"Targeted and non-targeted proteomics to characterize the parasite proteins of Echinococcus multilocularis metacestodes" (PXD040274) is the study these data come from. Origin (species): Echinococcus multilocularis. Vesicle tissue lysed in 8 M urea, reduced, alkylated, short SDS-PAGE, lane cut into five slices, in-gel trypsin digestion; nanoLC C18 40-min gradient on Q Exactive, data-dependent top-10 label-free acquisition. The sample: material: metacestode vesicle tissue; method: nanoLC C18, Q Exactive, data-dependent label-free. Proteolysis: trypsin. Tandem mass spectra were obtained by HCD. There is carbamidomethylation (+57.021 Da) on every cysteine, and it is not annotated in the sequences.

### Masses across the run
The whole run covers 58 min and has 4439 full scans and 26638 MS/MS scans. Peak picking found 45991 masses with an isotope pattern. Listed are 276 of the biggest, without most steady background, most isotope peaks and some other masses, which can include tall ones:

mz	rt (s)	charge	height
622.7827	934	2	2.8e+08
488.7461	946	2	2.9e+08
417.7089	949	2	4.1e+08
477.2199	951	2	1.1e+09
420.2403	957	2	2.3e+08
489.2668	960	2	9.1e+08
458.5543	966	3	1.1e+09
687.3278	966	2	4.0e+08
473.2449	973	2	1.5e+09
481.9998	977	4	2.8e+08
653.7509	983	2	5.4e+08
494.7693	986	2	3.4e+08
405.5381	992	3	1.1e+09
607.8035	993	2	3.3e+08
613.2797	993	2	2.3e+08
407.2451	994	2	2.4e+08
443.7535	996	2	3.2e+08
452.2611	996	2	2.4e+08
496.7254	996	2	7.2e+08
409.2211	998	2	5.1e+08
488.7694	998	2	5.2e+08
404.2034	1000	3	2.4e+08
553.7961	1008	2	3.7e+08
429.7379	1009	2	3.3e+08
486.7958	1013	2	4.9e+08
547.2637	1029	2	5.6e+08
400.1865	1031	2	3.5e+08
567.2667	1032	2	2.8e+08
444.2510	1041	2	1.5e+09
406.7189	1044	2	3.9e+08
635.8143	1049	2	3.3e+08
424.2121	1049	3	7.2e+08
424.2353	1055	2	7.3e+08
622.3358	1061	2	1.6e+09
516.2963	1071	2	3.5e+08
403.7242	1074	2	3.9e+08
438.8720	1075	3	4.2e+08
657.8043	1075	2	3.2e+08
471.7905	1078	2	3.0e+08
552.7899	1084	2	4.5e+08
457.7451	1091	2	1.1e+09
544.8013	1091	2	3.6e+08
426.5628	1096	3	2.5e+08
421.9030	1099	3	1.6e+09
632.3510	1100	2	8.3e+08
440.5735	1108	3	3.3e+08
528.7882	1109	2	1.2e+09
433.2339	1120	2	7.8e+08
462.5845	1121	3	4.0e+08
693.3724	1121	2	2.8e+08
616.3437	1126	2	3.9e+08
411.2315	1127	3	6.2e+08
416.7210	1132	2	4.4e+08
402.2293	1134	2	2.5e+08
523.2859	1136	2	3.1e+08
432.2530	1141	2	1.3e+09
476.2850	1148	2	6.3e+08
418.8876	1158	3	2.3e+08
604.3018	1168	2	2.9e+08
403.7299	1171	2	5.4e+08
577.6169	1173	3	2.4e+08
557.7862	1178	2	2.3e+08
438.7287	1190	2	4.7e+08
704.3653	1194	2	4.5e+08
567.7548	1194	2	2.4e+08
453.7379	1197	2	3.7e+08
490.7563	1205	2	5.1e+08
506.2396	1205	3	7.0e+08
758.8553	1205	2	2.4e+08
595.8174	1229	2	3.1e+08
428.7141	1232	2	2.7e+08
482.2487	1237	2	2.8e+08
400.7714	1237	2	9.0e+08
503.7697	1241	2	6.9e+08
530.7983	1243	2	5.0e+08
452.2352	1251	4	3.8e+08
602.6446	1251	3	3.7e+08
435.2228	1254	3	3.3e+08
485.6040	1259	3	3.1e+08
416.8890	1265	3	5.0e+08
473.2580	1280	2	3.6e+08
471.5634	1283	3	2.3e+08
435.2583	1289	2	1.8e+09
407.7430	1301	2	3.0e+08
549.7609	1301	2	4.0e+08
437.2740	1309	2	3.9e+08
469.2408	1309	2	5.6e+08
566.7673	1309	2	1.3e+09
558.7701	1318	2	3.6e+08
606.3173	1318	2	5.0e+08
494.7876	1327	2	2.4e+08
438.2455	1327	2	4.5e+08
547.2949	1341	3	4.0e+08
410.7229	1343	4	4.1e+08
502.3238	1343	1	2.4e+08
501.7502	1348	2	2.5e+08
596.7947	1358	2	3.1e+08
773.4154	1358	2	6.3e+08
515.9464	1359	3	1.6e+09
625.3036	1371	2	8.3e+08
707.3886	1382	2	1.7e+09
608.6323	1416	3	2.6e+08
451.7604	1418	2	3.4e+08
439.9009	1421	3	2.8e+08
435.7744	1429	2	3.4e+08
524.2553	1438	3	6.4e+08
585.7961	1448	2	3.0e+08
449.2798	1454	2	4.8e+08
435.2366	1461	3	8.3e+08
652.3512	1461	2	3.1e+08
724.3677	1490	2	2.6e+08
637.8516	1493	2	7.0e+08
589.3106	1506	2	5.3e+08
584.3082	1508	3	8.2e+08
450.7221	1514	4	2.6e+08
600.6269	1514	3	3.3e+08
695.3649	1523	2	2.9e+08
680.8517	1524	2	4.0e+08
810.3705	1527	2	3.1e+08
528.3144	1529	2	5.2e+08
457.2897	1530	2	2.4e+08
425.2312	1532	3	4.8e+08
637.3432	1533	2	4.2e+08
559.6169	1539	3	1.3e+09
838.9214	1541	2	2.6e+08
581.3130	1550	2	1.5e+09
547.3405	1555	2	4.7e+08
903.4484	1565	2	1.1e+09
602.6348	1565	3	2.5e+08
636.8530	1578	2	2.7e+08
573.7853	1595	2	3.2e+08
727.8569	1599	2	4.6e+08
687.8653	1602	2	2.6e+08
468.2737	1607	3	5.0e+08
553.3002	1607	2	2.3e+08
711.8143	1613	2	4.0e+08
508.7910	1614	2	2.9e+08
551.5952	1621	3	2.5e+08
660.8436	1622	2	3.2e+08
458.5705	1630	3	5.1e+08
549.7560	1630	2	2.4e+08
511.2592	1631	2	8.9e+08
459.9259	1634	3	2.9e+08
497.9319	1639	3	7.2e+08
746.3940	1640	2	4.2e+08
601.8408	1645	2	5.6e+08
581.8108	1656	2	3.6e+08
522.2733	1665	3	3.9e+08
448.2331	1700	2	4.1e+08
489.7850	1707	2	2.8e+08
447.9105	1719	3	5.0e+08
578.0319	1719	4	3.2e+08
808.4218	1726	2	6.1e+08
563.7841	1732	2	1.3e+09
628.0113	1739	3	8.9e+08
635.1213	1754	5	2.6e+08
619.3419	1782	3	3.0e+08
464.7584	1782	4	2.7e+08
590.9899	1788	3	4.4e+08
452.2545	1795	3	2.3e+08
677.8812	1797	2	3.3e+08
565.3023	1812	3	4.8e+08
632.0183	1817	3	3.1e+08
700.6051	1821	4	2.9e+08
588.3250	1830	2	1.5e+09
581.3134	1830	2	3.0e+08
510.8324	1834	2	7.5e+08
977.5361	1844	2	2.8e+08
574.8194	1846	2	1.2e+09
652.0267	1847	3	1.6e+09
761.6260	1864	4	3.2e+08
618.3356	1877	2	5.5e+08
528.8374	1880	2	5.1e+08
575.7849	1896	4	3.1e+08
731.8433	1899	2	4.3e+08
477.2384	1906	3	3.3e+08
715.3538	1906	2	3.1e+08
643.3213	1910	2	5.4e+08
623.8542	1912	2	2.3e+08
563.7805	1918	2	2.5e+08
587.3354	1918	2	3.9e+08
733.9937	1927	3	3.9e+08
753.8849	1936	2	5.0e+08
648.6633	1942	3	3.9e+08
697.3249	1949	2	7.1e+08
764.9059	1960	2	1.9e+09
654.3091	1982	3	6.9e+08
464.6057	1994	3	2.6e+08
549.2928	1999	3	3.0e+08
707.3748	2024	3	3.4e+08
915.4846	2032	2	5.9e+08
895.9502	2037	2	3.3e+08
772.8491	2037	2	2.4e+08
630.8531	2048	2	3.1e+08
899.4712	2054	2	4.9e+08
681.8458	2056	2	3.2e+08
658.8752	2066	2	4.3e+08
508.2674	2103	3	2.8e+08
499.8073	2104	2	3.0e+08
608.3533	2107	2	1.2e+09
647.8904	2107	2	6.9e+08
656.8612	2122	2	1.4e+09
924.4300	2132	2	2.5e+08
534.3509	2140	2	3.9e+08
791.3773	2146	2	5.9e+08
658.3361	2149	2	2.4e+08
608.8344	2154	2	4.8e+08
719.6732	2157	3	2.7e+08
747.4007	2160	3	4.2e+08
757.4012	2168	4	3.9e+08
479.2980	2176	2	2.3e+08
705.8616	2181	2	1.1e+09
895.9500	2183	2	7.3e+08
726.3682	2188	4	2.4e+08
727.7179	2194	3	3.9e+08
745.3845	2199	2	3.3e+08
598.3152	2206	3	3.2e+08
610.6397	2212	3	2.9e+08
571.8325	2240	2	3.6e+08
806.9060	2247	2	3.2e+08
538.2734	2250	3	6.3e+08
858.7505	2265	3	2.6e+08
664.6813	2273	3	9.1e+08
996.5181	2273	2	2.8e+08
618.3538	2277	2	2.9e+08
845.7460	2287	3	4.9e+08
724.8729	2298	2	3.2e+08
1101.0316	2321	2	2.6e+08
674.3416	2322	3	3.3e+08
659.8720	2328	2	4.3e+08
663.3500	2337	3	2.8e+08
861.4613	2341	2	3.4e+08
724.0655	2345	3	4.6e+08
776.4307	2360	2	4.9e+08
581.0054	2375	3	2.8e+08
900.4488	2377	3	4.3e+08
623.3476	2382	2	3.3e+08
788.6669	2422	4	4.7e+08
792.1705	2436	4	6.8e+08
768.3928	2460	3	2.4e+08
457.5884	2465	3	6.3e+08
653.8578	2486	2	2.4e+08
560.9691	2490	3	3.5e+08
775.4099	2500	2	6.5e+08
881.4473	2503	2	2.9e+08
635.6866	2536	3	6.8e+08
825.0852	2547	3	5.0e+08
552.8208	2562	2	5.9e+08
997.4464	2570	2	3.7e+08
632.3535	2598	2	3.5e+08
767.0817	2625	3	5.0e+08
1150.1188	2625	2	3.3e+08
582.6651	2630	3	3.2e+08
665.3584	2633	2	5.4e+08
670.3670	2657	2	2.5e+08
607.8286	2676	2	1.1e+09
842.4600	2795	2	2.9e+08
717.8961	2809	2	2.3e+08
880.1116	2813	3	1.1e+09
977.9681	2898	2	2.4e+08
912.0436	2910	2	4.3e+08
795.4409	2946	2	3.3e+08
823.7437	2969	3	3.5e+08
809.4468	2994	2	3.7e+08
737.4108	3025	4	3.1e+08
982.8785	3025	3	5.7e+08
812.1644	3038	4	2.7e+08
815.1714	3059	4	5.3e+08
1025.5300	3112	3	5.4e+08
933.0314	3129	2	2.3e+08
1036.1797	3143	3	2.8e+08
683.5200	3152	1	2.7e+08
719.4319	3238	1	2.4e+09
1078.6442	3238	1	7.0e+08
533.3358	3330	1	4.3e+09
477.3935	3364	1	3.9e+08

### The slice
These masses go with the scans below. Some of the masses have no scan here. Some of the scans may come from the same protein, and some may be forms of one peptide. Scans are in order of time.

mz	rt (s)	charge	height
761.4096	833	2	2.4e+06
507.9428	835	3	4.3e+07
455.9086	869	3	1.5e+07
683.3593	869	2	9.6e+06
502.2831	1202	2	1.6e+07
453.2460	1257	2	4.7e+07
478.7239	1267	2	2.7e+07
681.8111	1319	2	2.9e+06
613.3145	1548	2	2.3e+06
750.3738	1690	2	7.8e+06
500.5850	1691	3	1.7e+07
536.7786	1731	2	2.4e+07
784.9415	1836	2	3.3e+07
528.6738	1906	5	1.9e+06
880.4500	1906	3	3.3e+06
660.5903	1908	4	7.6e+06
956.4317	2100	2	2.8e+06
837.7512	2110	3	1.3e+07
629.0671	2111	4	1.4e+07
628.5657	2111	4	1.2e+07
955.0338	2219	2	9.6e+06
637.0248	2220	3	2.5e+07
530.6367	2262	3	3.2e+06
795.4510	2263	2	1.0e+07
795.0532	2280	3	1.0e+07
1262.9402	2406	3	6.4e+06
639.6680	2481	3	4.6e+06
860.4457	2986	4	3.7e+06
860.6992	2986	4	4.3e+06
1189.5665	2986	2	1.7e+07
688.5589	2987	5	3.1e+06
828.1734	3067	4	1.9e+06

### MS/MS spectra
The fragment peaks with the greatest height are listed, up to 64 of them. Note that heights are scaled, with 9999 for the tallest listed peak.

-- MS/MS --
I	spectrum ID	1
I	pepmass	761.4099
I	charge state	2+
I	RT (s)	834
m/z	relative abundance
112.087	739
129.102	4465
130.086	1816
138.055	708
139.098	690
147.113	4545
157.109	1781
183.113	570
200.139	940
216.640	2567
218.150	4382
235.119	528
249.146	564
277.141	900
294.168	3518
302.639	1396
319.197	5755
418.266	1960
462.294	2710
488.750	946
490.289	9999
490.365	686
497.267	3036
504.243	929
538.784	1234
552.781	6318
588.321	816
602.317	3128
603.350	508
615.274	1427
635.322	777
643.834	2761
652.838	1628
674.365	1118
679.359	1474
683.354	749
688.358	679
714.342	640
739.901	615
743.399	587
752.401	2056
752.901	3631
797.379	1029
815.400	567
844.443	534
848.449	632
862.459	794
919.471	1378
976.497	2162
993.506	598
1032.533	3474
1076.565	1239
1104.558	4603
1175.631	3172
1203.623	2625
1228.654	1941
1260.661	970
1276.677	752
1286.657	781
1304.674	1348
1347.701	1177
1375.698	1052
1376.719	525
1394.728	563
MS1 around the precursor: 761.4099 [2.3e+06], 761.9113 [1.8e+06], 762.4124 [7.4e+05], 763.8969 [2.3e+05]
Sequences that fit:
* RHPVPSSTGGQVTAK: 0.99
Peak identities: 112.087 -> imm. R-NH3; 129.102 -> y1-H2O; 130.086 -> y1-NH3; 147.113 -> y1; 200.139 -> y2-H2O; 218.150 -> y2; 235.119 -> internal-HP; 277.141 -> b2-NH3; 294.168 -> b2; 319.197 -> y3; 418.266 -> y4; 462.294 -> a4; 488.750 -> b10++; 490.289 -> b4; 552.781 -> b11++; 602.317 -> b12++; 603.350 -> y6; 643.834 -> b13-H2O++; 652.838 -> b13++; 679.359 -> b14-H2O++; 683.354 -> y14++; 688.358 -> b14++; 743.399 -> b7-H2O; 752.401 -> precursor-H2O++; 752.901 -> precursor-NH3++; 844.443 -> b8-H2O; 848.449 -> y9; 862.459 -> b8; 919.471 -> b9; 976.497 -> b10; 1032.533 -> y11; 1076.565 -> a11; 1104.558 -> b11; 1175.631 -> a12; 1203.623 -> b12; 1228.654 -> y13; 1276.677 -> a13; 1286.657 -> b13-H2O; 1304.674 -> b13; 1347.701 -> y14-H2O; 1375.698 -> b14

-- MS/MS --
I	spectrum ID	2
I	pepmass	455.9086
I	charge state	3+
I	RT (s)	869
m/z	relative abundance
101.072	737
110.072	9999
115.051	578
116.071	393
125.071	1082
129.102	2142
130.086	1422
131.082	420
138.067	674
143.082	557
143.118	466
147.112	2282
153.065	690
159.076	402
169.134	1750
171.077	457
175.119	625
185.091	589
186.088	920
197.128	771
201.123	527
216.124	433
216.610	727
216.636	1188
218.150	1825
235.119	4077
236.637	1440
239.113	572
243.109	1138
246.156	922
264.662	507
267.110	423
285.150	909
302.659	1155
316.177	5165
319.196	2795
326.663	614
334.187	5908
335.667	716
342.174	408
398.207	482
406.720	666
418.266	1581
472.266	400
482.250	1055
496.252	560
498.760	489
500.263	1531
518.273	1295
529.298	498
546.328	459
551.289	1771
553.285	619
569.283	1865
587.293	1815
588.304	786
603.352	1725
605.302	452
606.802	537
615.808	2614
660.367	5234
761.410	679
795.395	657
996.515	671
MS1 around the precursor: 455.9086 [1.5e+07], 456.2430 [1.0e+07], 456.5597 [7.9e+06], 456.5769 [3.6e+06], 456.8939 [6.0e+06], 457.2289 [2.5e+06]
Relative to scan 1, the neutral mass is about 156.10 Da lighter. The peaks in common include that scan's y1, y2, y3, y4 and y6. Moved by the same mass: that scan's b4 to 334.187 (b3 here).
Sequences that fit:
* HPVPSSTGGQVTAK: 0.99
Peak identities: 101.072 -> imm. Q; 110.072 -> imm. H; 115.051 -> internal-GG; 129.102 -> y1-H2O; 130.086 -> y1-NH3; 131.082 -> internal-TG-CO; 147.112 -> y1; 159.076 -> internal-TG; 169.134 -> internal-PV-CO; 185.091 -> internal-PS; 186.088 -> internal-GQ; 197.128 -> internal-PV; 201.123 -> y2-NH3; 216.124 -> b4++; 218.150 -> y2; 235.119 -> b2; 243.109 -> internal-GGQ; 264.662 -> y5-H2O++; 316.177 -> b3-H2O; 319.196 -> y3; 334.187 -> b3; 418.266 -> y4; 500.263 -> b5-H2O; 518.273 -> b5; 529.298 -> y5-NH3; 546.328 -> y5; 587.293 -> b6-H2O; 603.352 -> y6; 605.302 -> b6; 660.367 -> y7; 761.410 -> y8

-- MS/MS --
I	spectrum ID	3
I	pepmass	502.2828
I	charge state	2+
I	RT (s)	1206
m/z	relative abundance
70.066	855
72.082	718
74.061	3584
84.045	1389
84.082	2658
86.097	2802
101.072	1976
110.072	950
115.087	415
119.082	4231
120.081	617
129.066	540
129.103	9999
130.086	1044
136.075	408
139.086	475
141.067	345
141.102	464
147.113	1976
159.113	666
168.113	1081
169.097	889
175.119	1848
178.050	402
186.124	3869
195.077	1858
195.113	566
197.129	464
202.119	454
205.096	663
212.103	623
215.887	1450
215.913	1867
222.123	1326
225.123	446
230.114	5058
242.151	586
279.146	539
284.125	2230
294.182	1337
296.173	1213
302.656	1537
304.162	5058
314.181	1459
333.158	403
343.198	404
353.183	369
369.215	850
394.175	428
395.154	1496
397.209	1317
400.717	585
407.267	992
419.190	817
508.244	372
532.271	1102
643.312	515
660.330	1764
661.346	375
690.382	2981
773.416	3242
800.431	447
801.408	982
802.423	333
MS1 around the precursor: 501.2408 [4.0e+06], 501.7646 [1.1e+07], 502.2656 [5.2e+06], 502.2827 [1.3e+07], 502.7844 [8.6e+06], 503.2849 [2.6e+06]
Sequences that fit:
* GKQPADLFK: 0.99
Peak identities: 70.066 -> imm. P; 84.045 -> imm. Q-NH3; 84.082 -> imm. K-NH3; 86.097 -> imm. L/I; 101.072 -> imm. Q; 120.081 -> imm. F; 129.103 -> y1-H2O; 130.086 -> y1-NH3; 147.113 -> y1; 168.113 -> b2-H2O; 169.097 -> b2-NH3; 186.124 -> b2; 284.125 -> internal-PAD; 294.182 -> y2; 296.173 -> b3-H2O; 314.181 -> b3; 397.209 -> internal-PADL; 400.717 -> y7-H2O++; 407.267 -> y3; 690.382 -> y6; 800.431 -> y7-H2O; 801.408 -> y7-NH3
Looks chimeric with: TQLQLDER [z=2] - 175.119 -> y1; 230.114 -> b2; 304.162 -> y2; 343.198 -> b3; 419.190 -> y3; 532.271 -> y4; 660.330 -> y5; 773.416 -> y6

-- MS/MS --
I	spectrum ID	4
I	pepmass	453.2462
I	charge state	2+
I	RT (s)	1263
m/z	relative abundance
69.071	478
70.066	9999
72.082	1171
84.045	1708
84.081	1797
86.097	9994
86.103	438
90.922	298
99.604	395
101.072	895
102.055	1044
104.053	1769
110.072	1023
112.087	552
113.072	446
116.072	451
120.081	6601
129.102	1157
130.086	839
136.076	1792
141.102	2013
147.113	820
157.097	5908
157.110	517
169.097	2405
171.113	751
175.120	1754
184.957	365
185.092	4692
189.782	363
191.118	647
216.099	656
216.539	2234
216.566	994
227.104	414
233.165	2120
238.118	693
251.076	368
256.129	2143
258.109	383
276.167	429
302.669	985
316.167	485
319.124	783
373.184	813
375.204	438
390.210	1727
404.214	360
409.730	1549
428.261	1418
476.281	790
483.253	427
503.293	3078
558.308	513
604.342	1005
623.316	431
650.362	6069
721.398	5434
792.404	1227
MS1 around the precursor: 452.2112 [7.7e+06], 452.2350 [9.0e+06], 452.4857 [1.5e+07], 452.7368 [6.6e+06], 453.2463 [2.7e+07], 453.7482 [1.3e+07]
Sequences that fit:
* SPAFINTR: 0.99
Peak identities: 70.066 -> imm. P; 86.097 -> imm. L/I; 112.087 -> imm. R-NH3; 120.081 -> imm. F; 141.102 -> internal-PA-CO; 157.097 -> a2; 169.097 -> internal-PA; 175.120 -> y1; 185.092 -> b2; 216.099 -> internal-NT; 238.118 -> b3-H2O; 256.129 -> b3; 276.167 -> y2; 316.167 -> internal-PAF; 373.184 -> y3-NH3; 375.204 -> internal-FIN; 390.210 -> y3; 409.730 -> y7++; 503.293 -> y4; 650.362 -> y5; 721.398 -> y6

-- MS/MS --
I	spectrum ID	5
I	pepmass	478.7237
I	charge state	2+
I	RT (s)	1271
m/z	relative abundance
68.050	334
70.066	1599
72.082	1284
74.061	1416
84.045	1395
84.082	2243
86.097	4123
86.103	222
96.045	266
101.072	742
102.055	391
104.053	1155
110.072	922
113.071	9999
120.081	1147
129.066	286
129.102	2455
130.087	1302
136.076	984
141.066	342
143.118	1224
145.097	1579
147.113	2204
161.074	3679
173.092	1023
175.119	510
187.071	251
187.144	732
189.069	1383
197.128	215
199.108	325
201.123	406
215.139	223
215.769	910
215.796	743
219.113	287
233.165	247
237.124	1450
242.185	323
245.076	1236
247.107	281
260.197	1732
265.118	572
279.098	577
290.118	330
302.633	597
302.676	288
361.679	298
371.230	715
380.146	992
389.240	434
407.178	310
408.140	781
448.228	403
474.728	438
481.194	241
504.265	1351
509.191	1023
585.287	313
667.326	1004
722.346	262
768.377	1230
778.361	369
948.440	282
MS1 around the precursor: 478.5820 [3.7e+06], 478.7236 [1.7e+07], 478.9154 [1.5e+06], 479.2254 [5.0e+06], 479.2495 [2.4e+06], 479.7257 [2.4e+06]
Sequences that fit:
* GMTYDEIK: 0.99
Peak identities: 74.061 -> imm. T; 84.045 -> imm. E-H2O; 84.082 -> imm. K-NH3; 86.097 -> imm. L/I; 102.055 -> imm. E; 104.053 -> imm. M; 129.102 -> y1-H2O; 130.087 -> y1-NH3; 136.076 -> imm. Y; 147.113 -> y1; 161.074 -> a2; 189.069 -> b2; 242.185 -> y2-H2O; 260.197 -> y2; 290.118 -> b3; 371.230 -> y3-H2O; 380.146 -> internal-TYD; 389.240 -> y3; 408.140 -> internal-YDE; 504.265 -> y4; 509.191 -> internal-TYDE; 667.326 -> y5; 768.377 -> y6

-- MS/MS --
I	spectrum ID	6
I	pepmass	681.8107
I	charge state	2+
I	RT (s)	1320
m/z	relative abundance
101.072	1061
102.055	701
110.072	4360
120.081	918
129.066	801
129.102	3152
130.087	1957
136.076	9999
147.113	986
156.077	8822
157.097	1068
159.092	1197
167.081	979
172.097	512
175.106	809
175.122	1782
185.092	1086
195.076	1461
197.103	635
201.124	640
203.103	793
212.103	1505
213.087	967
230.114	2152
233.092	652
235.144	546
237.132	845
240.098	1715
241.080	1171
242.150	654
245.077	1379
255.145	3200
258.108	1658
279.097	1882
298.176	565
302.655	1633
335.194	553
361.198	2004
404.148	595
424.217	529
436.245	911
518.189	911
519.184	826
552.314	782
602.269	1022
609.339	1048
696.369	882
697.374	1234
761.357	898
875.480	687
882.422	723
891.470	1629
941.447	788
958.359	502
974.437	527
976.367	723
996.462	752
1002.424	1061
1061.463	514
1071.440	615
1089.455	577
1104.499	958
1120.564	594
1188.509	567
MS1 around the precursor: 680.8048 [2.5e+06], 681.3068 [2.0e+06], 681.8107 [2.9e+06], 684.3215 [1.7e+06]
Sequences that fit:
* GRWSDSSPEWR: 0.90
Peak identities: 102.055 -> imm. E; 159.092 -> imm. W; 175.122 -> y1; 197.103 -> b2-NH3; 361.198 -> y2; 602.269 -> b5; 761.357 -> y6; 974.437 -> a9; 1002.424 -> b9; 1188.509 -> b10

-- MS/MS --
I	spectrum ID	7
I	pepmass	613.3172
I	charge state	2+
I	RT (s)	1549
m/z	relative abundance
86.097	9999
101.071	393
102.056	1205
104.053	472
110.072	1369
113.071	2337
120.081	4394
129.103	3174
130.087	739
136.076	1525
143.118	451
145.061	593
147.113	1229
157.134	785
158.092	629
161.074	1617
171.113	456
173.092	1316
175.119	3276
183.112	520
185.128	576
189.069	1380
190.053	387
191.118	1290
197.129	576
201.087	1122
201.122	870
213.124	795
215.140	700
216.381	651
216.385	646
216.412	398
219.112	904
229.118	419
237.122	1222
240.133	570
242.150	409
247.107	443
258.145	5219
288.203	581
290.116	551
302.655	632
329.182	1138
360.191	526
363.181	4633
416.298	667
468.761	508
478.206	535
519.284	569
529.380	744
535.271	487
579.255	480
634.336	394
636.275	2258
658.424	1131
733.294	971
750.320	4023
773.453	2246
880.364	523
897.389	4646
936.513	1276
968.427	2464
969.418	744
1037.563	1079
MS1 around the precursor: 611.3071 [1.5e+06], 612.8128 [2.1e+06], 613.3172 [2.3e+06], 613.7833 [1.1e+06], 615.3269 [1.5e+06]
Relative to scan 5, this peptide measures about 269.19 Da heavier. Shared peaks include scan 5's b2 and b3. Shifted by that mass: that scan's y1 to 416.298 (y3 here), y2 to 529.380 (y4 here), y3 to 658.424 (y5 here), y4 to 773.453 (y6 here), y5 to 936.513 (y7 here).
Sequences that fit:
* GMTYDEIKIR: 0.99
Peak identities: 86.097 -> imm. L/I; 102.056 -> imm. E; 104.053 -> imm. M; 136.076 -> imm. Y; 158.092 -> y1-NH3; 161.074 -> a2; 175.119 -> y1; 189.069 -> b2; 288.203 -> y2; 290.116 -> b3; 416.298 -> y3; 468.761 -> y7++; 519.284 -> y8++; 529.380 -> y4; 658.424 -> y5; 773.453 -> y6; 936.513 -> y7; 1037.563 -> y8
Looks chimeric with: SGLAFNGTDGMR [z=2] - 145.061 -> b2; 258.145 -> b3; 329.182 -> b4; 363.181 -> y3; 478.206 -> y4; 579.255 -> y5; 636.275 -> y6; 750.320 -> y7; 897.389 -> y8; 968.427 -> y9

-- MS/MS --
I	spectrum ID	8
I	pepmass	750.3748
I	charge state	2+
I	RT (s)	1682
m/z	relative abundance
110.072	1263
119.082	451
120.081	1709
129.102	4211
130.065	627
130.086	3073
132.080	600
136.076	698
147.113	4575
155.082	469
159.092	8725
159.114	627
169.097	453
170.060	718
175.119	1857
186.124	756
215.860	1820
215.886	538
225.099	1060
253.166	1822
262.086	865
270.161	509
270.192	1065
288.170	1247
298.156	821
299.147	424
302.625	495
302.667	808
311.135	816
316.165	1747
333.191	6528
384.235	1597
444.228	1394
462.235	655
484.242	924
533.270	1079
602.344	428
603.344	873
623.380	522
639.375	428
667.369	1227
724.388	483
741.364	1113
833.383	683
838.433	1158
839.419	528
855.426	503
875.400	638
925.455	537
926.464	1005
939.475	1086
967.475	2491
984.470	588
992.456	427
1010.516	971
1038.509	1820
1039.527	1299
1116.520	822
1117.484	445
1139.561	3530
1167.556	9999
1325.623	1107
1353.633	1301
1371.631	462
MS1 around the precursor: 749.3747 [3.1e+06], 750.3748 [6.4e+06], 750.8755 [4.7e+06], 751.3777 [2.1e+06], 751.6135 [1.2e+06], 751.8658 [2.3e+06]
Sequences that fit:
* IRNPWGNEAEWK: 0.99
Peak identities: 129.102 -> y1-H2O; 130.086 -> y1-NH3; 147.113 -> y1; 159.092 -> imm. W; 253.166 -> b2-NH3; 270.192 -> b2; 316.165 -> y2-NH3; 333.191 -> y2; 384.235 -> b3; 444.228 -> y3-H2O; 462.235 -> y3; 484.242 -> b8++; 533.270 -> y4; 639.375 -> a5; 667.369 -> b5; 724.388 -> b6; 741.364 -> precursor-H2O++; 833.383 -> y7; 838.433 -> b7; 939.475 -> a8; 967.475 -> b8; 1010.516 -> a9; 1038.509 -> b9; 1116.520 -> y9; 1139.561 -> a10; 1167.556 -> b10; 1353.633 -> b11

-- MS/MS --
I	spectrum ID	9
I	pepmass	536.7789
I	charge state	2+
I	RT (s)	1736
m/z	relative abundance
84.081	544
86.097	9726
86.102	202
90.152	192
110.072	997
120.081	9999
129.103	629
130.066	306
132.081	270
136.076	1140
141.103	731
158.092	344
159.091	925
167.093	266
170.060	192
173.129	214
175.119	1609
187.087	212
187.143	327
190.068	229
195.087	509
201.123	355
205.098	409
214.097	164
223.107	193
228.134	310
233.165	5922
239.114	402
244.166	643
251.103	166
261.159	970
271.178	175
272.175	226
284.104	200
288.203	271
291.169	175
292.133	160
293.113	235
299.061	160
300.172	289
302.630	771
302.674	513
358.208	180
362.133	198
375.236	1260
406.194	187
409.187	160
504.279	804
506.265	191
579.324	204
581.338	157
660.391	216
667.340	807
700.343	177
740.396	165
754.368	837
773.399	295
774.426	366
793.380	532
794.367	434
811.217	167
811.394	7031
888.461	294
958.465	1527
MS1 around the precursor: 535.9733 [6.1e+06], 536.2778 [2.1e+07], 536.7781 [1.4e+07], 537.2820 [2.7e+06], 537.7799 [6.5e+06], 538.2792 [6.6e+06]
Sequences that fit:
* LFGSYESLR via the M+1 peak: 0.99
Peak identities: 86.097 -> imm. L/I; 120.081 -> imm. F; 136.076 -> imm. Y; 158.092 -> y1-NH3; 173.129 -> internal-SL-CO; 175.119 -> y1; 201.123 -> internal-SL; 205.098 -> internal-FG; 223.107 -> internal-SY-CO; 233.165 -> a2; 251.103 -> internal-SY; 261.159 -> b2; 271.178 -> y2-NH3; 288.203 -> y2; 293.113 -> internal-YE; 300.172 -> b3-H2O; 358.208 -> y3-NH3; 375.236 -> y3; 504.279 -> y4; 667.340 -> y5; 754.368 -> y6; 793.380 -> y7-H2O; 794.367 -> y7-NH3; 811.394 -> y7; 958.465 -> y8

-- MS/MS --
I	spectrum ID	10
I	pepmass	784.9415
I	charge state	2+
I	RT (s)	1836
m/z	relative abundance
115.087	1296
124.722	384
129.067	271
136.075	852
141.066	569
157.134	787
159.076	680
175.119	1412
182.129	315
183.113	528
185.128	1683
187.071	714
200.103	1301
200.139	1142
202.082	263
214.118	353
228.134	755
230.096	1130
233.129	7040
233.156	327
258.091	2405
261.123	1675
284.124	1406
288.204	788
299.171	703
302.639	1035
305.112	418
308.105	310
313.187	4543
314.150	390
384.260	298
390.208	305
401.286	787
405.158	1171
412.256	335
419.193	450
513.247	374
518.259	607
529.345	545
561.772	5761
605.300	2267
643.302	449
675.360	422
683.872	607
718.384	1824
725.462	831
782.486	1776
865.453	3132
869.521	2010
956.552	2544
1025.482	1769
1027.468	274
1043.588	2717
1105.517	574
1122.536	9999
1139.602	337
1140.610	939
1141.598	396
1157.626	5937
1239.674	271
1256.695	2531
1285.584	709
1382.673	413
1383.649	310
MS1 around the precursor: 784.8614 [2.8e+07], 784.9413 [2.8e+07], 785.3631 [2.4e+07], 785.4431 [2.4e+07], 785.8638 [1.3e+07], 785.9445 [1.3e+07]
Sequences that fit:
* IAQVNSSSGPVQLLR: 0.99
Peak identities: 157.134 -> a2; 175.119 -> y1; 185.128 -> b2; 288.204 -> y2; 299.171 -> internal-AQV; 313.187 -> b3; 384.260 -> y3-NH3; 401.286 -> y3; 412.256 -> b4; 529.345 -> y4; 683.872 -> y13-H2O++; 725.462 -> y6; 782.486 -> y7; 869.521 -> y8; 956.552 -> y9; 1043.588 -> y10; 1140.610 -> y11-NH3; 1157.626 -> y11; 1239.674 -> y12-NH3; 1256.695 -> y12
Looks chimeric with: GEPYPCFLSQNTR [z=2] - 187.071 -> b2; 284.124 -> b3; 390.208 -> y3; 605.300 -> y5; 718.384 -> y6; 865.453 -> y7; 1025.482 -> y8; 1122.536 -> y9

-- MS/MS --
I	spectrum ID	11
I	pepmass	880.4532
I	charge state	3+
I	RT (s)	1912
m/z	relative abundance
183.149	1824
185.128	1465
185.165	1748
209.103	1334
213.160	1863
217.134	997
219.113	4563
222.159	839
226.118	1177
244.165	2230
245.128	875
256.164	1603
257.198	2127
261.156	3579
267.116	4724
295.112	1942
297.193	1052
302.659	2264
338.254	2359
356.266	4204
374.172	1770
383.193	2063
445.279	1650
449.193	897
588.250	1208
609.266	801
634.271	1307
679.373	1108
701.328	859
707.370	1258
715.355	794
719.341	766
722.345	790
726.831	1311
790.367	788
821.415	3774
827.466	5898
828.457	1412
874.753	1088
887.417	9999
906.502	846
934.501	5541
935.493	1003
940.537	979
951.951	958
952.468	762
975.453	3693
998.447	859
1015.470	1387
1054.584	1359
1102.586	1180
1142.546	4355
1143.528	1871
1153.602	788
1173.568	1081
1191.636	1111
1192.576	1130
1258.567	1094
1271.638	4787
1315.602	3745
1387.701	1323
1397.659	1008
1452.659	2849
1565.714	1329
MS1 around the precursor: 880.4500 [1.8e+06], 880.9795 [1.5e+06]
Sequences that fit:
* KKVPFEMTIIHGGWQPGVNAGGCR: 0.90
Peak identities: 257.198 -> b2; 338.254 -> b3-H2O; 356.266 -> b3; 374.172 -> internal-PFE; 449.193 -> y4; 634.271 -> y6; 719.341 -> internal-PFEMTI; 726.831 -> y14++; 790.367 -> y8; 887.417 -> y9; 998.447 -> y10-NH3; 1015.470 -> y10; 1142.546 -> y21++; 1258.567 -> y12; 1315.602 -> y13; 1452.659 -> y14; 1565.714 -> y15
Looks chimeric with: VILDEHNIPAVDAINK [z=2] - 213.160 -> b2; 261.156 -> y2; 445.279 -> y4; 707.370 -> b6; 821.415 -> b7; 827.466 -> y8; 934.501 -> b8; 1054.584 -> y10; 1102.586 -> b10

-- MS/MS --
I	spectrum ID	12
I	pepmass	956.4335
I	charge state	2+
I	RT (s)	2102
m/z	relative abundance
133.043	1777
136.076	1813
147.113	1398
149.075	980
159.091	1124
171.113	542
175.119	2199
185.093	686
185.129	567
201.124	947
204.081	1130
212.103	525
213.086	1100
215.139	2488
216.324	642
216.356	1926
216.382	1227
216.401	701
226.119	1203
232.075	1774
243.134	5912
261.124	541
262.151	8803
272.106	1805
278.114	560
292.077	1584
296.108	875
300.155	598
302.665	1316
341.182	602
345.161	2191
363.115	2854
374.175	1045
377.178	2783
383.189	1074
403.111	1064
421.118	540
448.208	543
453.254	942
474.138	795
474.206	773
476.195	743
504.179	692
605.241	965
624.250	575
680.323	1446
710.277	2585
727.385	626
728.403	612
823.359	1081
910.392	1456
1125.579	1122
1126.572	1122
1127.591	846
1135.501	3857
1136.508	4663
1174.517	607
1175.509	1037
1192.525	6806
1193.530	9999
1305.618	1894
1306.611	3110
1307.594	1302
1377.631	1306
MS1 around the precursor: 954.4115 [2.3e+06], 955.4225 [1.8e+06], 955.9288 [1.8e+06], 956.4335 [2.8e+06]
Sequences that fit:
* LEMCALGPQSLSMDDSR via the M+2 peak: 0.99
Peak identities: 133.043 -> imm. C(cam); 171.113 -> internal-LG; 175.119 -> y1; 185.129 -> internal-AL; 201.124 -> internal-SL; 204.081 -> internal-CA-CO; 215.139 -> a2; 226.119 -> internal-PQ; 232.075 -> internal-CA; 243.134 -> b2; 262.151 -> y2; 292.077 -> internal-MC; 345.161 -> internal-CAL; 363.115 -> internal-MCA; 374.175 -> b3; 377.178 -> y3; 403.111 -> internal-EMC-H2O; 421.118 -> internal-EMC; 605.241 -> b5; 710.277 -> y6; 823.359 -> y7; 910.392 -> y8; 1135.501 -> y10; 1136.508 -> y10 13C; 1174.517 -> y11-H2O; 1175.509 -> y11-NH3; 1192.525 -> y11; 1193.530 -> y11 13C; 1305.618 -> y12; 1306.611 -> y12 13C

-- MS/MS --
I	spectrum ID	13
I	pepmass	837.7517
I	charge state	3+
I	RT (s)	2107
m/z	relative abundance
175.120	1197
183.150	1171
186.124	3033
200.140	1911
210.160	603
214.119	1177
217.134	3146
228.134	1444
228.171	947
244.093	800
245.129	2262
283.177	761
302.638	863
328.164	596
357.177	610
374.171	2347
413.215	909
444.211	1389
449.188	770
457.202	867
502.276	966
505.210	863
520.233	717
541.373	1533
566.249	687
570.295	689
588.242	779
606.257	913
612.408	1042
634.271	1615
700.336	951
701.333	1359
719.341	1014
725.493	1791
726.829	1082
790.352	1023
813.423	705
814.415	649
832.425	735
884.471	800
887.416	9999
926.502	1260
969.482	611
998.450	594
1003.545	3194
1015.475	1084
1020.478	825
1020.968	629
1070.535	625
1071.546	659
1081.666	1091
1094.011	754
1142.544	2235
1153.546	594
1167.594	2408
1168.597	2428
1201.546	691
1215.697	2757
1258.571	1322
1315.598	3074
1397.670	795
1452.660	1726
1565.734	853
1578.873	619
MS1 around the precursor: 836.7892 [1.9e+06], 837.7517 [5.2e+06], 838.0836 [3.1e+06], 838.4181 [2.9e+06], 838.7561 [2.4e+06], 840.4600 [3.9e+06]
Compared with scan 11, the neutral mass is about 128.10 Da lighter. Recurring here: that scan's y9, y10, y12, y13, y14, y14++, y15 and y21++.
Sequences that fit:
* KVPFEMTIIHGGWQPGVNAGGCR: 0.99
Peak identities: 175.120 -> y1; 210.160 -> b2-H2O; 228.134 -> b4-NH3++; 228.171 -> b2; 374.171 -> internal-PFE; 444.211 -> y9++; 449.188 -> y4; 505.210 -> internal-PFEM; 520.233 -> y5; 606.257 -> internal-PFEMT; 634.271 -> y6; 719.341 -> internal-PFEMTI; 726.829 -> y14++; 790.352 -> y8; 887.416 -> y9; 998.450 -> y10-NH3; 1015.475 -> y10; 1020.478 -> y19++; 1094.011 -> y20++; 1142.544 -> y21++; 1201.546 -> y11; 1258.571 -> y12; 1315.598 -> y13; 1452.660 -> y14; 1565.734 -> y15
Looks chimeric with: NLNAINKYPGKKPWALSFSFGR [z=3] - 413.215 -> b4; 700.336 -> y6; 813.423 -> y7; 1070.535 -> y9; 1167.594 -> y10

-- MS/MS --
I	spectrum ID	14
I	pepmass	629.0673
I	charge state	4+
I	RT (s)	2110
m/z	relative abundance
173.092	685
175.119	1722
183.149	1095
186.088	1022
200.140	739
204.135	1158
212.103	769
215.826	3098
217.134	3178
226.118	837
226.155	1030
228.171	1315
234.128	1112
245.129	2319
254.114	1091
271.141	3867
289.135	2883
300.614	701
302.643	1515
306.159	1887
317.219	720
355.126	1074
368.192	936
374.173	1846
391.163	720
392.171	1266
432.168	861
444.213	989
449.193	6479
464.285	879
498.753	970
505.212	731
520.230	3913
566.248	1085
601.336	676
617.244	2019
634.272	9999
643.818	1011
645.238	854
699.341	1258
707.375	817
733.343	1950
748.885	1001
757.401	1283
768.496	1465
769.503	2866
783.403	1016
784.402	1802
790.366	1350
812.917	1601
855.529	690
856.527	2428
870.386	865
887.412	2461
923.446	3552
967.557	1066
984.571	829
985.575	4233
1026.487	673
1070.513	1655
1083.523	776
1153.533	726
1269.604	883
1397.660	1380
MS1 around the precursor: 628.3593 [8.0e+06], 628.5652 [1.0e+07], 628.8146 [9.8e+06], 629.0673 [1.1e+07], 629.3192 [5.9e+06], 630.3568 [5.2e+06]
Sequences that fit:
* KVPFEMTIIHGGWQPGVNAGGCR via the M+2 peak: 0.99
Peak identities: 175.119 -> y1; 186.088 -> internal-AGG; 228.171 -> b2; 271.141 -> internal-GVN; 368.192 -> internal-PGVN; 374.173 -> internal-PFE; 392.171 -> y3; 432.168 -> y4-NH3; 444.213 -> y9++; 449.193 -> y4; 505.212 -> internal-PFEM; 520.230 -> y5; 601.336 -> b5; 617.244 -> y6-NH3; 634.272 -> y6; 733.343 -> y7; 748.885 -> b13++; 790.366 -> y8; 812.917 -> b14++; 870.386 -> y9-NH3; 887.412 -> y9

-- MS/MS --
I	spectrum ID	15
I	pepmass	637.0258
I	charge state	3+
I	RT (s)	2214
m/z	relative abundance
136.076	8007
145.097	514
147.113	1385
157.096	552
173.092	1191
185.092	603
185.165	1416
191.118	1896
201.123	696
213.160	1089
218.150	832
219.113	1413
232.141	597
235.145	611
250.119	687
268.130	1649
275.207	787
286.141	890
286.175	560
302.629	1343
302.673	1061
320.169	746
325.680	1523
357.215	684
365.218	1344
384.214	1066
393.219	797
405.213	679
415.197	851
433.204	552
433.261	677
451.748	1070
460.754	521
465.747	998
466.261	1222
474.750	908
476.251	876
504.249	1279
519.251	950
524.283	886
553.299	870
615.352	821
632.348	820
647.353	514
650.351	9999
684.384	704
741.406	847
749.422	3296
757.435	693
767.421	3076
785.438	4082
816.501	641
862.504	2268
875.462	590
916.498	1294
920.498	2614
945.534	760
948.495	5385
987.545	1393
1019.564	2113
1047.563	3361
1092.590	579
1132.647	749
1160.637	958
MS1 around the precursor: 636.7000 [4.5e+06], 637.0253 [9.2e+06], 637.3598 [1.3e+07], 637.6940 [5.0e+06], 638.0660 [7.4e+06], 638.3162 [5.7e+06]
Sequences that fit:
* YRLPPGTYVIVPSTFAK: 0.99
Peak identities: 136.076 -> imm. Y; 147.113 -> y1; 157.096 -> internal-PS-CO; 185.092 -> internal-PS; 185.165 -> internal-VI-CO; 191.118 -> internal-FA-CO; 201.123 -> y2-NH3; 213.160 -> internal-VI; 218.150 -> y2; 219.113 -> internal-FA; 268.130 -> internal-PST-H2O; 286.141 -> internal-PST; 320.169 -> b2; 325.680 -> y6++; 365.218 -> y3; 384.214 -> b7-H2O++; 393.219 -> b7++; 433.261 -> b3; 465.747 -> b8-H2O++; 474.750 -> b8++; 504.249 -> internal-PSTFA; 524.283 -> b9++; 553.299 -> y5; 650.351 -> y6; 684.384 -> b6; 749.422 -> y7; 757.435 -> a7; 767.421 -> b7-H2O; 785.438 -> b7; 862.504 -> y8; 920.498 -> a8; 948.495 -> b8; 1019.564 -> a9; 1047.563 -> b9; 1132.647 -> a10; 1160.637 -> b10

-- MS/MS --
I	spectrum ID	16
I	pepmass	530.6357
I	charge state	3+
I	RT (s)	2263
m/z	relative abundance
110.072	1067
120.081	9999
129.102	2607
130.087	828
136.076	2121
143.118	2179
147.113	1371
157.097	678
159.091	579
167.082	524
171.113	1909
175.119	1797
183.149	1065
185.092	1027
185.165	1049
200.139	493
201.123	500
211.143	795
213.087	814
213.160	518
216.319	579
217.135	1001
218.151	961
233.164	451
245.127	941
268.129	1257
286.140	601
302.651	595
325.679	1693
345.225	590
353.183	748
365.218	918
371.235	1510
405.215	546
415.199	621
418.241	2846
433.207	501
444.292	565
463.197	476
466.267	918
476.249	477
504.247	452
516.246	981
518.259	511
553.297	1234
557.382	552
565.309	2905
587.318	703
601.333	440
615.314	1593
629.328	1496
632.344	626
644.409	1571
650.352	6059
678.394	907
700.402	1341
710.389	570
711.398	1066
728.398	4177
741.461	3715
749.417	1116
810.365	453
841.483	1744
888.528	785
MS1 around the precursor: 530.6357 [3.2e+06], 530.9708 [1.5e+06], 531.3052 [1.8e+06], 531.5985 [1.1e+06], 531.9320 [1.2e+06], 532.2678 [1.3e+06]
Relative to scan 15, the neutral mass is about 319.17 Da lighter. Recurring here: that scan's y1, y2, y5, y6, y6++ and y7. Shifted by that mass: that scan's b6 to 365.218 (b4 here), b7 to 466.267 (b5 here), b8 to 629.328 (b6 here), b9 to 728.398 (b7 here), b10 to 841.483 (b8 here).
Sequences that fit:
* LPPGTYVIVPSTFAK: 0.99
Peak identities: 120.081 -> imm. F; 129.102 -> y1-H2O; 130.087 -> y1-NH3; 136.076 -> imm. Y; 147.113 -> y1; 157.097 -> internal-PS-CO; 167.082 -> internal-PS-H2O; 183.149 -> a2; 185.092 -> internal-PS; 185.165 -> internal-VI-CO; 200.139 -> y2-H2O; 201.123 -> y2-NH3; 211.143 -> b2; 213.160 -> internal-VI; 218.151 -> y2; 268.129 -> internal-PST-H2O; 286.140 -> internal-PST; 325.679 -> y6++; 353.183 -> internal-PPGT; 365.218 -> b4; 433.207 -> internal-PSTF; 466.267 -> b5; 504.247 -> internal-PSTFA; 516.246 -> internal-PPGTY; 518.259 -> internal-PGTYV; 553.297 -> y5; 601.333 -> a6; 615.314 -> internal-PPGTYV; 629.328 -> b6; 632.344 -> y6-H2O; 650.352 -> y6; 700.402 -> a7; 710.389 -> b7-H2O; 728.398 -> b7; 749.417 -> y7; 841.483 -> b8

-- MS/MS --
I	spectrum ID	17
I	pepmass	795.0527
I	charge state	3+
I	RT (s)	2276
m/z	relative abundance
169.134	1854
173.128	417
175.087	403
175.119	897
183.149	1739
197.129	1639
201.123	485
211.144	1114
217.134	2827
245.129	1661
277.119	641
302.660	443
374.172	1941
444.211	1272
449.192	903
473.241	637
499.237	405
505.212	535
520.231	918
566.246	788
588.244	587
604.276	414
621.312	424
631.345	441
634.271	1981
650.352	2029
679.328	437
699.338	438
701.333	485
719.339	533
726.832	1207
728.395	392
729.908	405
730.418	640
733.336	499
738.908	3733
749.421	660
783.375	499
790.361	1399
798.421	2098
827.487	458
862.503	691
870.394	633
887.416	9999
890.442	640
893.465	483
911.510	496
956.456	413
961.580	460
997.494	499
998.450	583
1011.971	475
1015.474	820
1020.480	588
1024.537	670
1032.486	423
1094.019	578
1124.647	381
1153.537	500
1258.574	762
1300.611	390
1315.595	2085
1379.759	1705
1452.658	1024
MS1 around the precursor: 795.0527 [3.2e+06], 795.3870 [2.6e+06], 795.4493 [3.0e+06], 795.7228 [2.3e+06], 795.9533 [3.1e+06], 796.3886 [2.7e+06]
Compared with scan 13, this peptide measures about 128.10 Da lighter. Recurring here: that scan's y9++, y10, y12, y13, y14, y14++, y19++ and y20++.
Sequences that fit:
* VPFEMTIIHGGWQPGVNAGGCR: 0.99
Peak identities: 169.134 -> a2; 175.119 -> y1; 197.129 -> b2; 217.134 -> internal-PF-CO; 245.129 -> internal-PF; 277.119 -> internal-FE; 374.172 -> internal-PFE; 444.211 -> y9++; 449.192 -> y4; 473.241 -> b4; 505.212 -> internal-PFEM; 520.231 -> y5; 604.276 -> b5; 634.271 -> y6; 719.339 -> internal-PFEMTI; 726.832 -> y14++; 733.336 -> y7; 783.375 -> y15++; 790.361 -> y8; 870.394 -> y9-NH3; 887.416 -> y9; 890.442 -> y17++; 998.450 -> y10-NH3; 1011.971 -> y19-NH3++; 1015.474 -> y10; 1020.480 -> y19++; 1094.019 -> y20++; 1258.574 -> y12; 1315.595 -> y13; 1452.658 -> y14
Looks chimeric with: LPPGTYVIVPSTFAK [z=2] - 211.144 -> b2; 650.352 -> y6; 728.395 -> b7; 749.421 -> y7; 862.503 -> y8; 1379.759 -> y13

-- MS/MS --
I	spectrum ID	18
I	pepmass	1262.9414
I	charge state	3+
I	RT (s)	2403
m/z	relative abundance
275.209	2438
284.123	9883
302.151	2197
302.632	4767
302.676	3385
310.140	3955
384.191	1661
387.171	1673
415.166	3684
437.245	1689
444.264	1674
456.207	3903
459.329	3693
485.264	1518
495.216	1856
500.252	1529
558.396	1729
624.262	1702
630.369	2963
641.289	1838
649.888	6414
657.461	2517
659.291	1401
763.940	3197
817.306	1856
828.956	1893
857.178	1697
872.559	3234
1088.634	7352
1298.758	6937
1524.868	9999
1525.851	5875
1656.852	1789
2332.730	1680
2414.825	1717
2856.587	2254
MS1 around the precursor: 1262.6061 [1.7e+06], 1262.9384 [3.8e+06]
Sequences that fit:
* ANPTEQMDDSVGVEEPEGMLMPEPISESQVVALKK via the M+2 peak: 0.90
Peak identities: 275.209 -> y2; 284.123 -> internal-PEG; 302.151 -> internal-GML; 384.191 -> b4; 415.166 -> internal-PEGM; 456.207 -> internal-PTEQ; 459.329 -> y4; 495.216 -> b5-H2O; 558.396 -> y5; 624.262 -> b6-NH3; 641.289 -> b6; 649.888 -> y12++; 657.461 -> y6; 659.291 -> internal-PEGMLM; 872.559 -> y8; 1088.634 -> y10; 1298.758 -> y12; 1524.868 -> y14

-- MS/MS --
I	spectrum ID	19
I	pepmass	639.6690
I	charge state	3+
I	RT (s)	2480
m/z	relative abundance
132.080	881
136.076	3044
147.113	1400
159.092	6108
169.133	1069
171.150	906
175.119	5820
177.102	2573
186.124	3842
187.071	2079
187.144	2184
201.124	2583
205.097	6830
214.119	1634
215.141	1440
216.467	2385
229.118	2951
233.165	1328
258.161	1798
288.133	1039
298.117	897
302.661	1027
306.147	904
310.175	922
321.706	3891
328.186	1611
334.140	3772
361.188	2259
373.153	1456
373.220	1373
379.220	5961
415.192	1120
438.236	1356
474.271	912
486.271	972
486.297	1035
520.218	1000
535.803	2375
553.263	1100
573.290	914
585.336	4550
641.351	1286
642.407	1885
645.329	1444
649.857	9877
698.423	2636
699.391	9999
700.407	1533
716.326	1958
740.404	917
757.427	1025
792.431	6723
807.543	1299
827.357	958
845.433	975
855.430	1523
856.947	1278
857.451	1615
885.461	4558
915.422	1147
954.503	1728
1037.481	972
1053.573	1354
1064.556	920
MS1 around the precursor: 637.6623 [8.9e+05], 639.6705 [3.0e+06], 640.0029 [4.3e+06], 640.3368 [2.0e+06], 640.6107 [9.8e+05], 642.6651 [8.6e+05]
Sequences that fit:
* FGEWVEVVVDDRLPTR: 0.99
Peak identities: 159.092 -> imm. W; 175.119 -> y1; 177.102 -> a2; 187.071 -> internal-GE; 201.124 -> internal-VE-CO; 205.097 -> b2; 229.118 -> internal-VE; 306.147 -> a3; 310.175 -> internal-VEV-H2O; 321.706 -> y5++; 328.186 -> internal-VEV; 334.140 -> b3; 373.153 -> internal-GEW; 373.220 -> y3; 379.220 -> y6++; 486.271 -> y8++; 520.218 -> b4; 535.803 -> y9++; 585.336 -> y10++; 642.407 -> y5; 649.857 -> y11++; 699.391 -> y12++; 740.404 -> y6-NH3; 757.427 -> y6; 792.431 -> y13++; 855.430 -> y7-NH3; 856.947 -> y14++; 857.451 -> y14++ 13C; 885.461 -> y15++; 954.503 -> y8-NH3; 1053.573 -> y9-NH3

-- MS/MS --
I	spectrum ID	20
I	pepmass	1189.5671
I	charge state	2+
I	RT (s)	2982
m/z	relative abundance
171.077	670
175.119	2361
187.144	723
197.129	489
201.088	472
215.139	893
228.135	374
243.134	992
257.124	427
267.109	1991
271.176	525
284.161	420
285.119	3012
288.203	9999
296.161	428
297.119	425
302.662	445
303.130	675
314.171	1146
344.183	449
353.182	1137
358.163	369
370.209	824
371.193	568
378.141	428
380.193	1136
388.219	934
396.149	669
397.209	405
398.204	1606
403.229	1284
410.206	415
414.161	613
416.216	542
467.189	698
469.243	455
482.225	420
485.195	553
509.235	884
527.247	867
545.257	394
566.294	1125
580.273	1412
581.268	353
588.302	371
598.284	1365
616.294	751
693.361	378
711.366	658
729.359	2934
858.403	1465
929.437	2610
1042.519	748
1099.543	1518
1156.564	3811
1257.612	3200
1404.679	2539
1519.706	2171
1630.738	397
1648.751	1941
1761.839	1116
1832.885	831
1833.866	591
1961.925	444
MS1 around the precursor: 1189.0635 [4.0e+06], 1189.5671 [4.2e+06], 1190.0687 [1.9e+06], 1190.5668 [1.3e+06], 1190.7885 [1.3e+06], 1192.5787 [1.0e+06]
Sequences that fit:
* GGSTIEALEDFTGGLAEYYDLR via the M+1 peak: 0.99
Peak identities: 175.119 -> y1; 187.144 -> internal-TI-CO; 197.129 -> internal-TI-H2O; 201.088 -> internal-EA; 215.139 -> internal-TI; 228.135 -> internal-GGL; 243.134 -> internal-IE; 271.176 -> y2-NH3; 285.119 -> b4-H2O; 288.203 -> y2; 296.161 -> internal-IEA-H2O; 303.130 -> b4; 314.171 -> internal-IEA; 344.183 -> internal-TIE; 358.163 -> internal-LED; 371.193 -> internal-GLAE; 388.219 -> a5; 398.204 -> b5-H2O; 403.229 -> y3; 416.216 -> b5; 527.247 -> b6-H2O; 545.257 -> b6; 566.294 -> y4; 588.302 -> a7; 598.284 -> b7-H2O; 616.294 -> b7; 711.366 -> b8-H2O; 729.359 -> y5; 858.403 -> y6; 929.437 -> y7; 1042.519 -> y8; 1099.543 -> y9; 1156.564 -> y10; 1257.612 -> y11; 1404.679 -> y12; 1761.839 -> y15; 1832.885 -> y16; 1961.925 -> y17

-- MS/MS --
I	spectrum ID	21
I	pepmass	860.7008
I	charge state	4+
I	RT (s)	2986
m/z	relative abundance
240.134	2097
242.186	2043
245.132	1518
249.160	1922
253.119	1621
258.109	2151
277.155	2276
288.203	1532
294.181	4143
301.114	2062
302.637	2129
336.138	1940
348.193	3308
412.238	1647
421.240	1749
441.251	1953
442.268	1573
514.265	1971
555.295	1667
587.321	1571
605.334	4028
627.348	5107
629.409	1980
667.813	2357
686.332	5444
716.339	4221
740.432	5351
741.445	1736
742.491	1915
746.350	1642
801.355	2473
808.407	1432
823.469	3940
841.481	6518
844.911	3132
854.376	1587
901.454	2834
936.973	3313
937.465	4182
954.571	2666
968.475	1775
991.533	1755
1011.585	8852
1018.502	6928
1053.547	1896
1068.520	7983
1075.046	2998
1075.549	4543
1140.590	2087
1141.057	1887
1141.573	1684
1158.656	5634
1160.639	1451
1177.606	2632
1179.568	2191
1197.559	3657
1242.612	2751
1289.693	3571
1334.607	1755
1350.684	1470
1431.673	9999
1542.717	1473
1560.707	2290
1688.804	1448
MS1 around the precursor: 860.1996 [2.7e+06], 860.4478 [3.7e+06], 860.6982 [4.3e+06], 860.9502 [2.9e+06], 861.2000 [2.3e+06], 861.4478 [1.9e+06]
Sequences that fit:
* KQGAELLTIGFMIYALKEPHEGPLDMNFFK via the M+2 peak: 0.99
Peak identities: 240.134 -> b2-NH3; 242.186 -> internal-LK; 245.132 -> internal-MI; 258.109 -> internal-GAE; 277.155 -> y2-NH3; 294.181 -> y2; 336.138 -> internal-GFM; 348.193 -> internal-IYA; 412.238 -> b8-H2O++; 421.240 -> b8++; 441.251 -> y3; 442.268 -> internal-ALKE; 514.265 -> b5; 555.295 -> y4; 627.348 -> b6; 667.813 -> y11++; 686.332 -> y5; 716.339 -> y12++; 740.432 -> b7; 801.355 -> y6; 823.469 -> b8-H2O; 841.481 -> b8; 844.911 -> y14++; 901.454 -> y15++; 936.973 -> y16++; 954.571 -> b9; 1011.585 -> b10; 1018.502 -> y17++; 1068.520 -> y9; 1075.046 -> y18++; 1075.549 -> y18++ 13C; 1158.656 -> b11; 1179.568 -> y10-H2O; 1197.559 -> y10; 1242.612 -> y21++; 1289.693 -> b12; 1334.607 -> y11; 1431.673 -> y12; 1542.717 -> y13-H2O; 1560.707 -> y13; 1688.804 -> y14

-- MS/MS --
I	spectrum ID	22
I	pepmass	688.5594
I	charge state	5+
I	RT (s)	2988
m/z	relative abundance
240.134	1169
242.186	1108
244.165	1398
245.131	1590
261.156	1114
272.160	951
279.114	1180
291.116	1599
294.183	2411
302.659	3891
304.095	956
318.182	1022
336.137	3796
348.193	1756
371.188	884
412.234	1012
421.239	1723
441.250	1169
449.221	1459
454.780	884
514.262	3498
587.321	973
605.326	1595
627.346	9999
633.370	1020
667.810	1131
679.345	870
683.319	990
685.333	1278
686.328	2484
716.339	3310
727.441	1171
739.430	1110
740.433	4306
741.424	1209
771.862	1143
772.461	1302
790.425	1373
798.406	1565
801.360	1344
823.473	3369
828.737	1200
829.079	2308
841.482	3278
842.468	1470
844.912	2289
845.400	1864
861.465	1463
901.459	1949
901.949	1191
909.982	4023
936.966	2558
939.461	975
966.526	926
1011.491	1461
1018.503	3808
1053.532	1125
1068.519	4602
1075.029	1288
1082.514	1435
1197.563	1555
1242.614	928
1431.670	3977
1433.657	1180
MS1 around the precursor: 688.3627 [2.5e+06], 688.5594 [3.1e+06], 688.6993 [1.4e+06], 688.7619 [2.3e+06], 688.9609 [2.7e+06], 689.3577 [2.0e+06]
Sequences that fit:
* KQGAELLTIGFMIYALKEPHEGPLDMNFFK via the M+1 peak: 0.99
Peak identities: 240.134 -> b2-NH3; 242.186 -> internal-LK; 245.131 -> internal-MI; 272.160 -> internal-TIG; 279.114 -> internal-FM; 294.183 -> y2; 318.182 -> internal-IGF; 336.137 -> internal-GFM; 348.193 -> internal-IYA; 412.234 -> b8-H2O++; 421.239 -> b8++; 441.250 -> y3; 449.221 -> y7-NH3++; 514.262 -> b5; 627.346 -> b6; 667.810 -> y11++; 679.345 -> y17+++; 686.328 -> y5; 716.339 -> y12++; 740.433 -> b7; 771.862 -> y13-H2O++; 801.360 -> y6; 823.473 -> b8-H2O; 828.737 -> y21+++; 841.482 -> b8; 844.912 -> y14++; 901.459 -> y15++; 936.966 -> y16++; 1011.491 -> y8; 1018.503 -> y17++; 1068.519 -> y9; 1075.029 -> y18++; 1197.563 -> y10; 1242.614 -> y21++; 1431.670 -> y12

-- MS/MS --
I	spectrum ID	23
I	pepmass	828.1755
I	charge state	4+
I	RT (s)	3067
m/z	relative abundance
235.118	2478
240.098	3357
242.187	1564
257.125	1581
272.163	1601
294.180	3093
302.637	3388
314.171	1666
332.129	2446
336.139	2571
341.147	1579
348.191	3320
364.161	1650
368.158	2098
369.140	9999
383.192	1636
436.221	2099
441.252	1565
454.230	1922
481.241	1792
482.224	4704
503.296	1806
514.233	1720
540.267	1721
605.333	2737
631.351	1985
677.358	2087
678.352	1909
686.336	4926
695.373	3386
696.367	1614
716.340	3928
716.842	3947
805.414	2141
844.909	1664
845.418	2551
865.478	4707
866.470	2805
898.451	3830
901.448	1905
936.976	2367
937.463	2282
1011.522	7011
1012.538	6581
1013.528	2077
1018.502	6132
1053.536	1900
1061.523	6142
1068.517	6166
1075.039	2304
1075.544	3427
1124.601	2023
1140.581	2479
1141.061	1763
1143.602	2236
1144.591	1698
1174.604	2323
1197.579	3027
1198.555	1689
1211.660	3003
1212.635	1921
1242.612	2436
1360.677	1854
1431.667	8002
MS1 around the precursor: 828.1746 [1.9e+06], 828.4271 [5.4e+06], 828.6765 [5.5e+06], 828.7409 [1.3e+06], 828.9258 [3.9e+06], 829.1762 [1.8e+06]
Sequences that fit:
* QGAELLTIGFMIYALKEPHEGPLDMNFFK: 0.99
Peak identities: 235.118 -> internal-PH; 240.098 -> b3-NH3; 242.187 -> internal-LK; 257.125 -> b3; 272.163 -> internal-TIG; 294.180 -> y2; 314.171 -> internal-AEL; 336.139 -> internal-GFM; 348.191 -> internal-IYA; 364.161 -> internal-EPH; 368.158 -> b4-H2O; 369.140 -> b4-NH3; 383.192 -> internal-GPLD; 441.252 -> y3; 481.241 -> b5-H2O; 482.224 -> b5-NH3; 686.336 -> y5; 695.373 -> b7-H2O; 696.367 -> b7-NH3; 716.340 -> y12++; 716.842 -> y12++ 13C; 844.909 -> y14++; 845.418 -> y14++ 13C; 865.478 -> b9-H2O; 866.470 -> b9-NH3; 901.448 -> y15++; 936.976 -> y16++; 1012.538 -> b10-H2O; 1013.528 -> b10-NH3; 1018.502 -> y17++; 1068.517 -> y9; 1075.039 -> y18++; 1075.544 -> y18++ 13C; 1140.581 -> y19++; 1143.602 -> b11-H2O; 1144.591 -> b11-NH3; 1197.579 -> y10; 1242.612 -> y21++; 1431.667 -> y12

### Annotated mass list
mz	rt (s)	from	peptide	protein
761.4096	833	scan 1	RHPVPSSTGGQVTAK	Calpain A (A0A068Y9K5)
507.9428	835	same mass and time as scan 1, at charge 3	RHPVPSSTGGQVTAK	Calpain A (A0A068Y9K5)
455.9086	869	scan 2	HPVPSSTGGQVTAK	Calpain A (A0A068Y9K5)
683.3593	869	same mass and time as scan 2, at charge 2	HPVPSSTGGQVTAK	Calpain A (A0A068Y9K5)
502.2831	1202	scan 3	GKQPADLFK	Calpain A (A0A068Y9K5)
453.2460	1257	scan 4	SPAFINTR	Calpain A (A0A068Y9K5)
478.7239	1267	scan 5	GMTYDEIK	Calpain A (A0A068Y9K5)
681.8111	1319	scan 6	GRWSDSSPEWR	Calpain A (A0A068Y9K5)
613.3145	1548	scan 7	GMTYDEIKIR	Calpain A (A0A068Y9K5)
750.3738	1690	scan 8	IRNPWGNEAEWK	Calpain A (A0A068Y9K5)
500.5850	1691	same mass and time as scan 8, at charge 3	IRNPWGNEAEWK	Calpain A (A0A068Y9K5)
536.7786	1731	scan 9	LFGSYESLR via the M+1 peak	Calpain A (A0A068Y9K5)
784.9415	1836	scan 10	IAQVNSSSGPVQLLR	Calpain A (A0A068Y9K5)
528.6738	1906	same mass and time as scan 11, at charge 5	KKVPFEMTIIHGGWQPGVNAGGCR	Calpain A (A0A068Y9K5)
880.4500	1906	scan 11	KKVPFEMTIIHGGWQPGVNAGGCR	Calpain A (A0A068Y9K5)
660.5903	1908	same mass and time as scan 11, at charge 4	KKVPFEMTIIHGGWQPGVNAGGCR	Calpain A (A0A068Y9K5)
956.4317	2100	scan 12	LEMCALGPQSLSMDDSR via the M+2 peak	Calpain A (A0A068Y9K5)
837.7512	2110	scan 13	KVPFEMTIIHGGWQPGVNAGGCR	Calpain A (A0A068Y9K5)
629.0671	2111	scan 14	KVPFEMTIIHGGWQPGVNAGGCR via the M+2 peak	Calpain A (A0A068Y9K5)
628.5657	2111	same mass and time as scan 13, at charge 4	KVPFEMTIIHGGWQPGVNAGGCR	Calpain A (A0A068Y9K5)
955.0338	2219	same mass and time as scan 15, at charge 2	YRLPPGTYVIVPSTFAK	Calpain A (A0A068Y9K5)
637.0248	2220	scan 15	YRLPPGTYVIVPSTFAK	Calpain A (A0A068Y9K5)
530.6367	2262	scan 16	LPPGTYVIVPSTFAK	Calpain A (A0A068Y9K5)
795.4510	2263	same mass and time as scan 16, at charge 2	LPPGTYVIVPSTFAK	Calpain A (A0A068Y9K5)
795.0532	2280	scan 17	VPFEMTIIHGGWQPGVNAGGCR	Calpain A (A0A068Y9K5)
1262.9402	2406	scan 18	ANPTEQMDDSVGVEEPEGMLMPEPISESQVVALKK via the M+2 peak	Calpain A (A0A068Y9K5)
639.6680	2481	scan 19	FGEWVEVVVDDRLPTR	Calpain A (A0A068Y9K5)
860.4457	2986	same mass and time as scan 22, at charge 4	KQGAELLTIGFMIYALKEPHEGPLDMNFFK via the M+1 peak	Calpain A (A0A068Y9K5)
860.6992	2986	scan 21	KQGAELLTIGFMIYALKEPHEGPLDMNFFK via the M+2 peak	Calpain A (A0A068Y9K5)
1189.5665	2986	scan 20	GGSTIEALEDFTGGLAEYYDLR via the M+1 peak	Calpain A (A0A068Y9K5)
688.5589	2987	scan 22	KQGAELLTIGFMIYALKEPHEGPLDMNFFK via the M+1 peak	Calpain A (A0A068Y9K5)
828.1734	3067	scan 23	QGAELLTIGFMIYALKEPHEGPLDMNFFK	Calpain A (A0A068Y9K5)

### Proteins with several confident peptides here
- Scans 1, 2, 3, 4, 5, 6, 7, 8, 9, 10, 11, 12, 13, 14, 15, 16, 17, 18, 19, 20, 21, 22 and 23: 21 peptides of Calpain A (EmuJ_000911200, A0A068Y9K5). These scans cover residues 85-109, 212-227, 254-293, 335-372, 406-446, 490-519, 527-534, 540-556 and 571-605 of its 822 residues.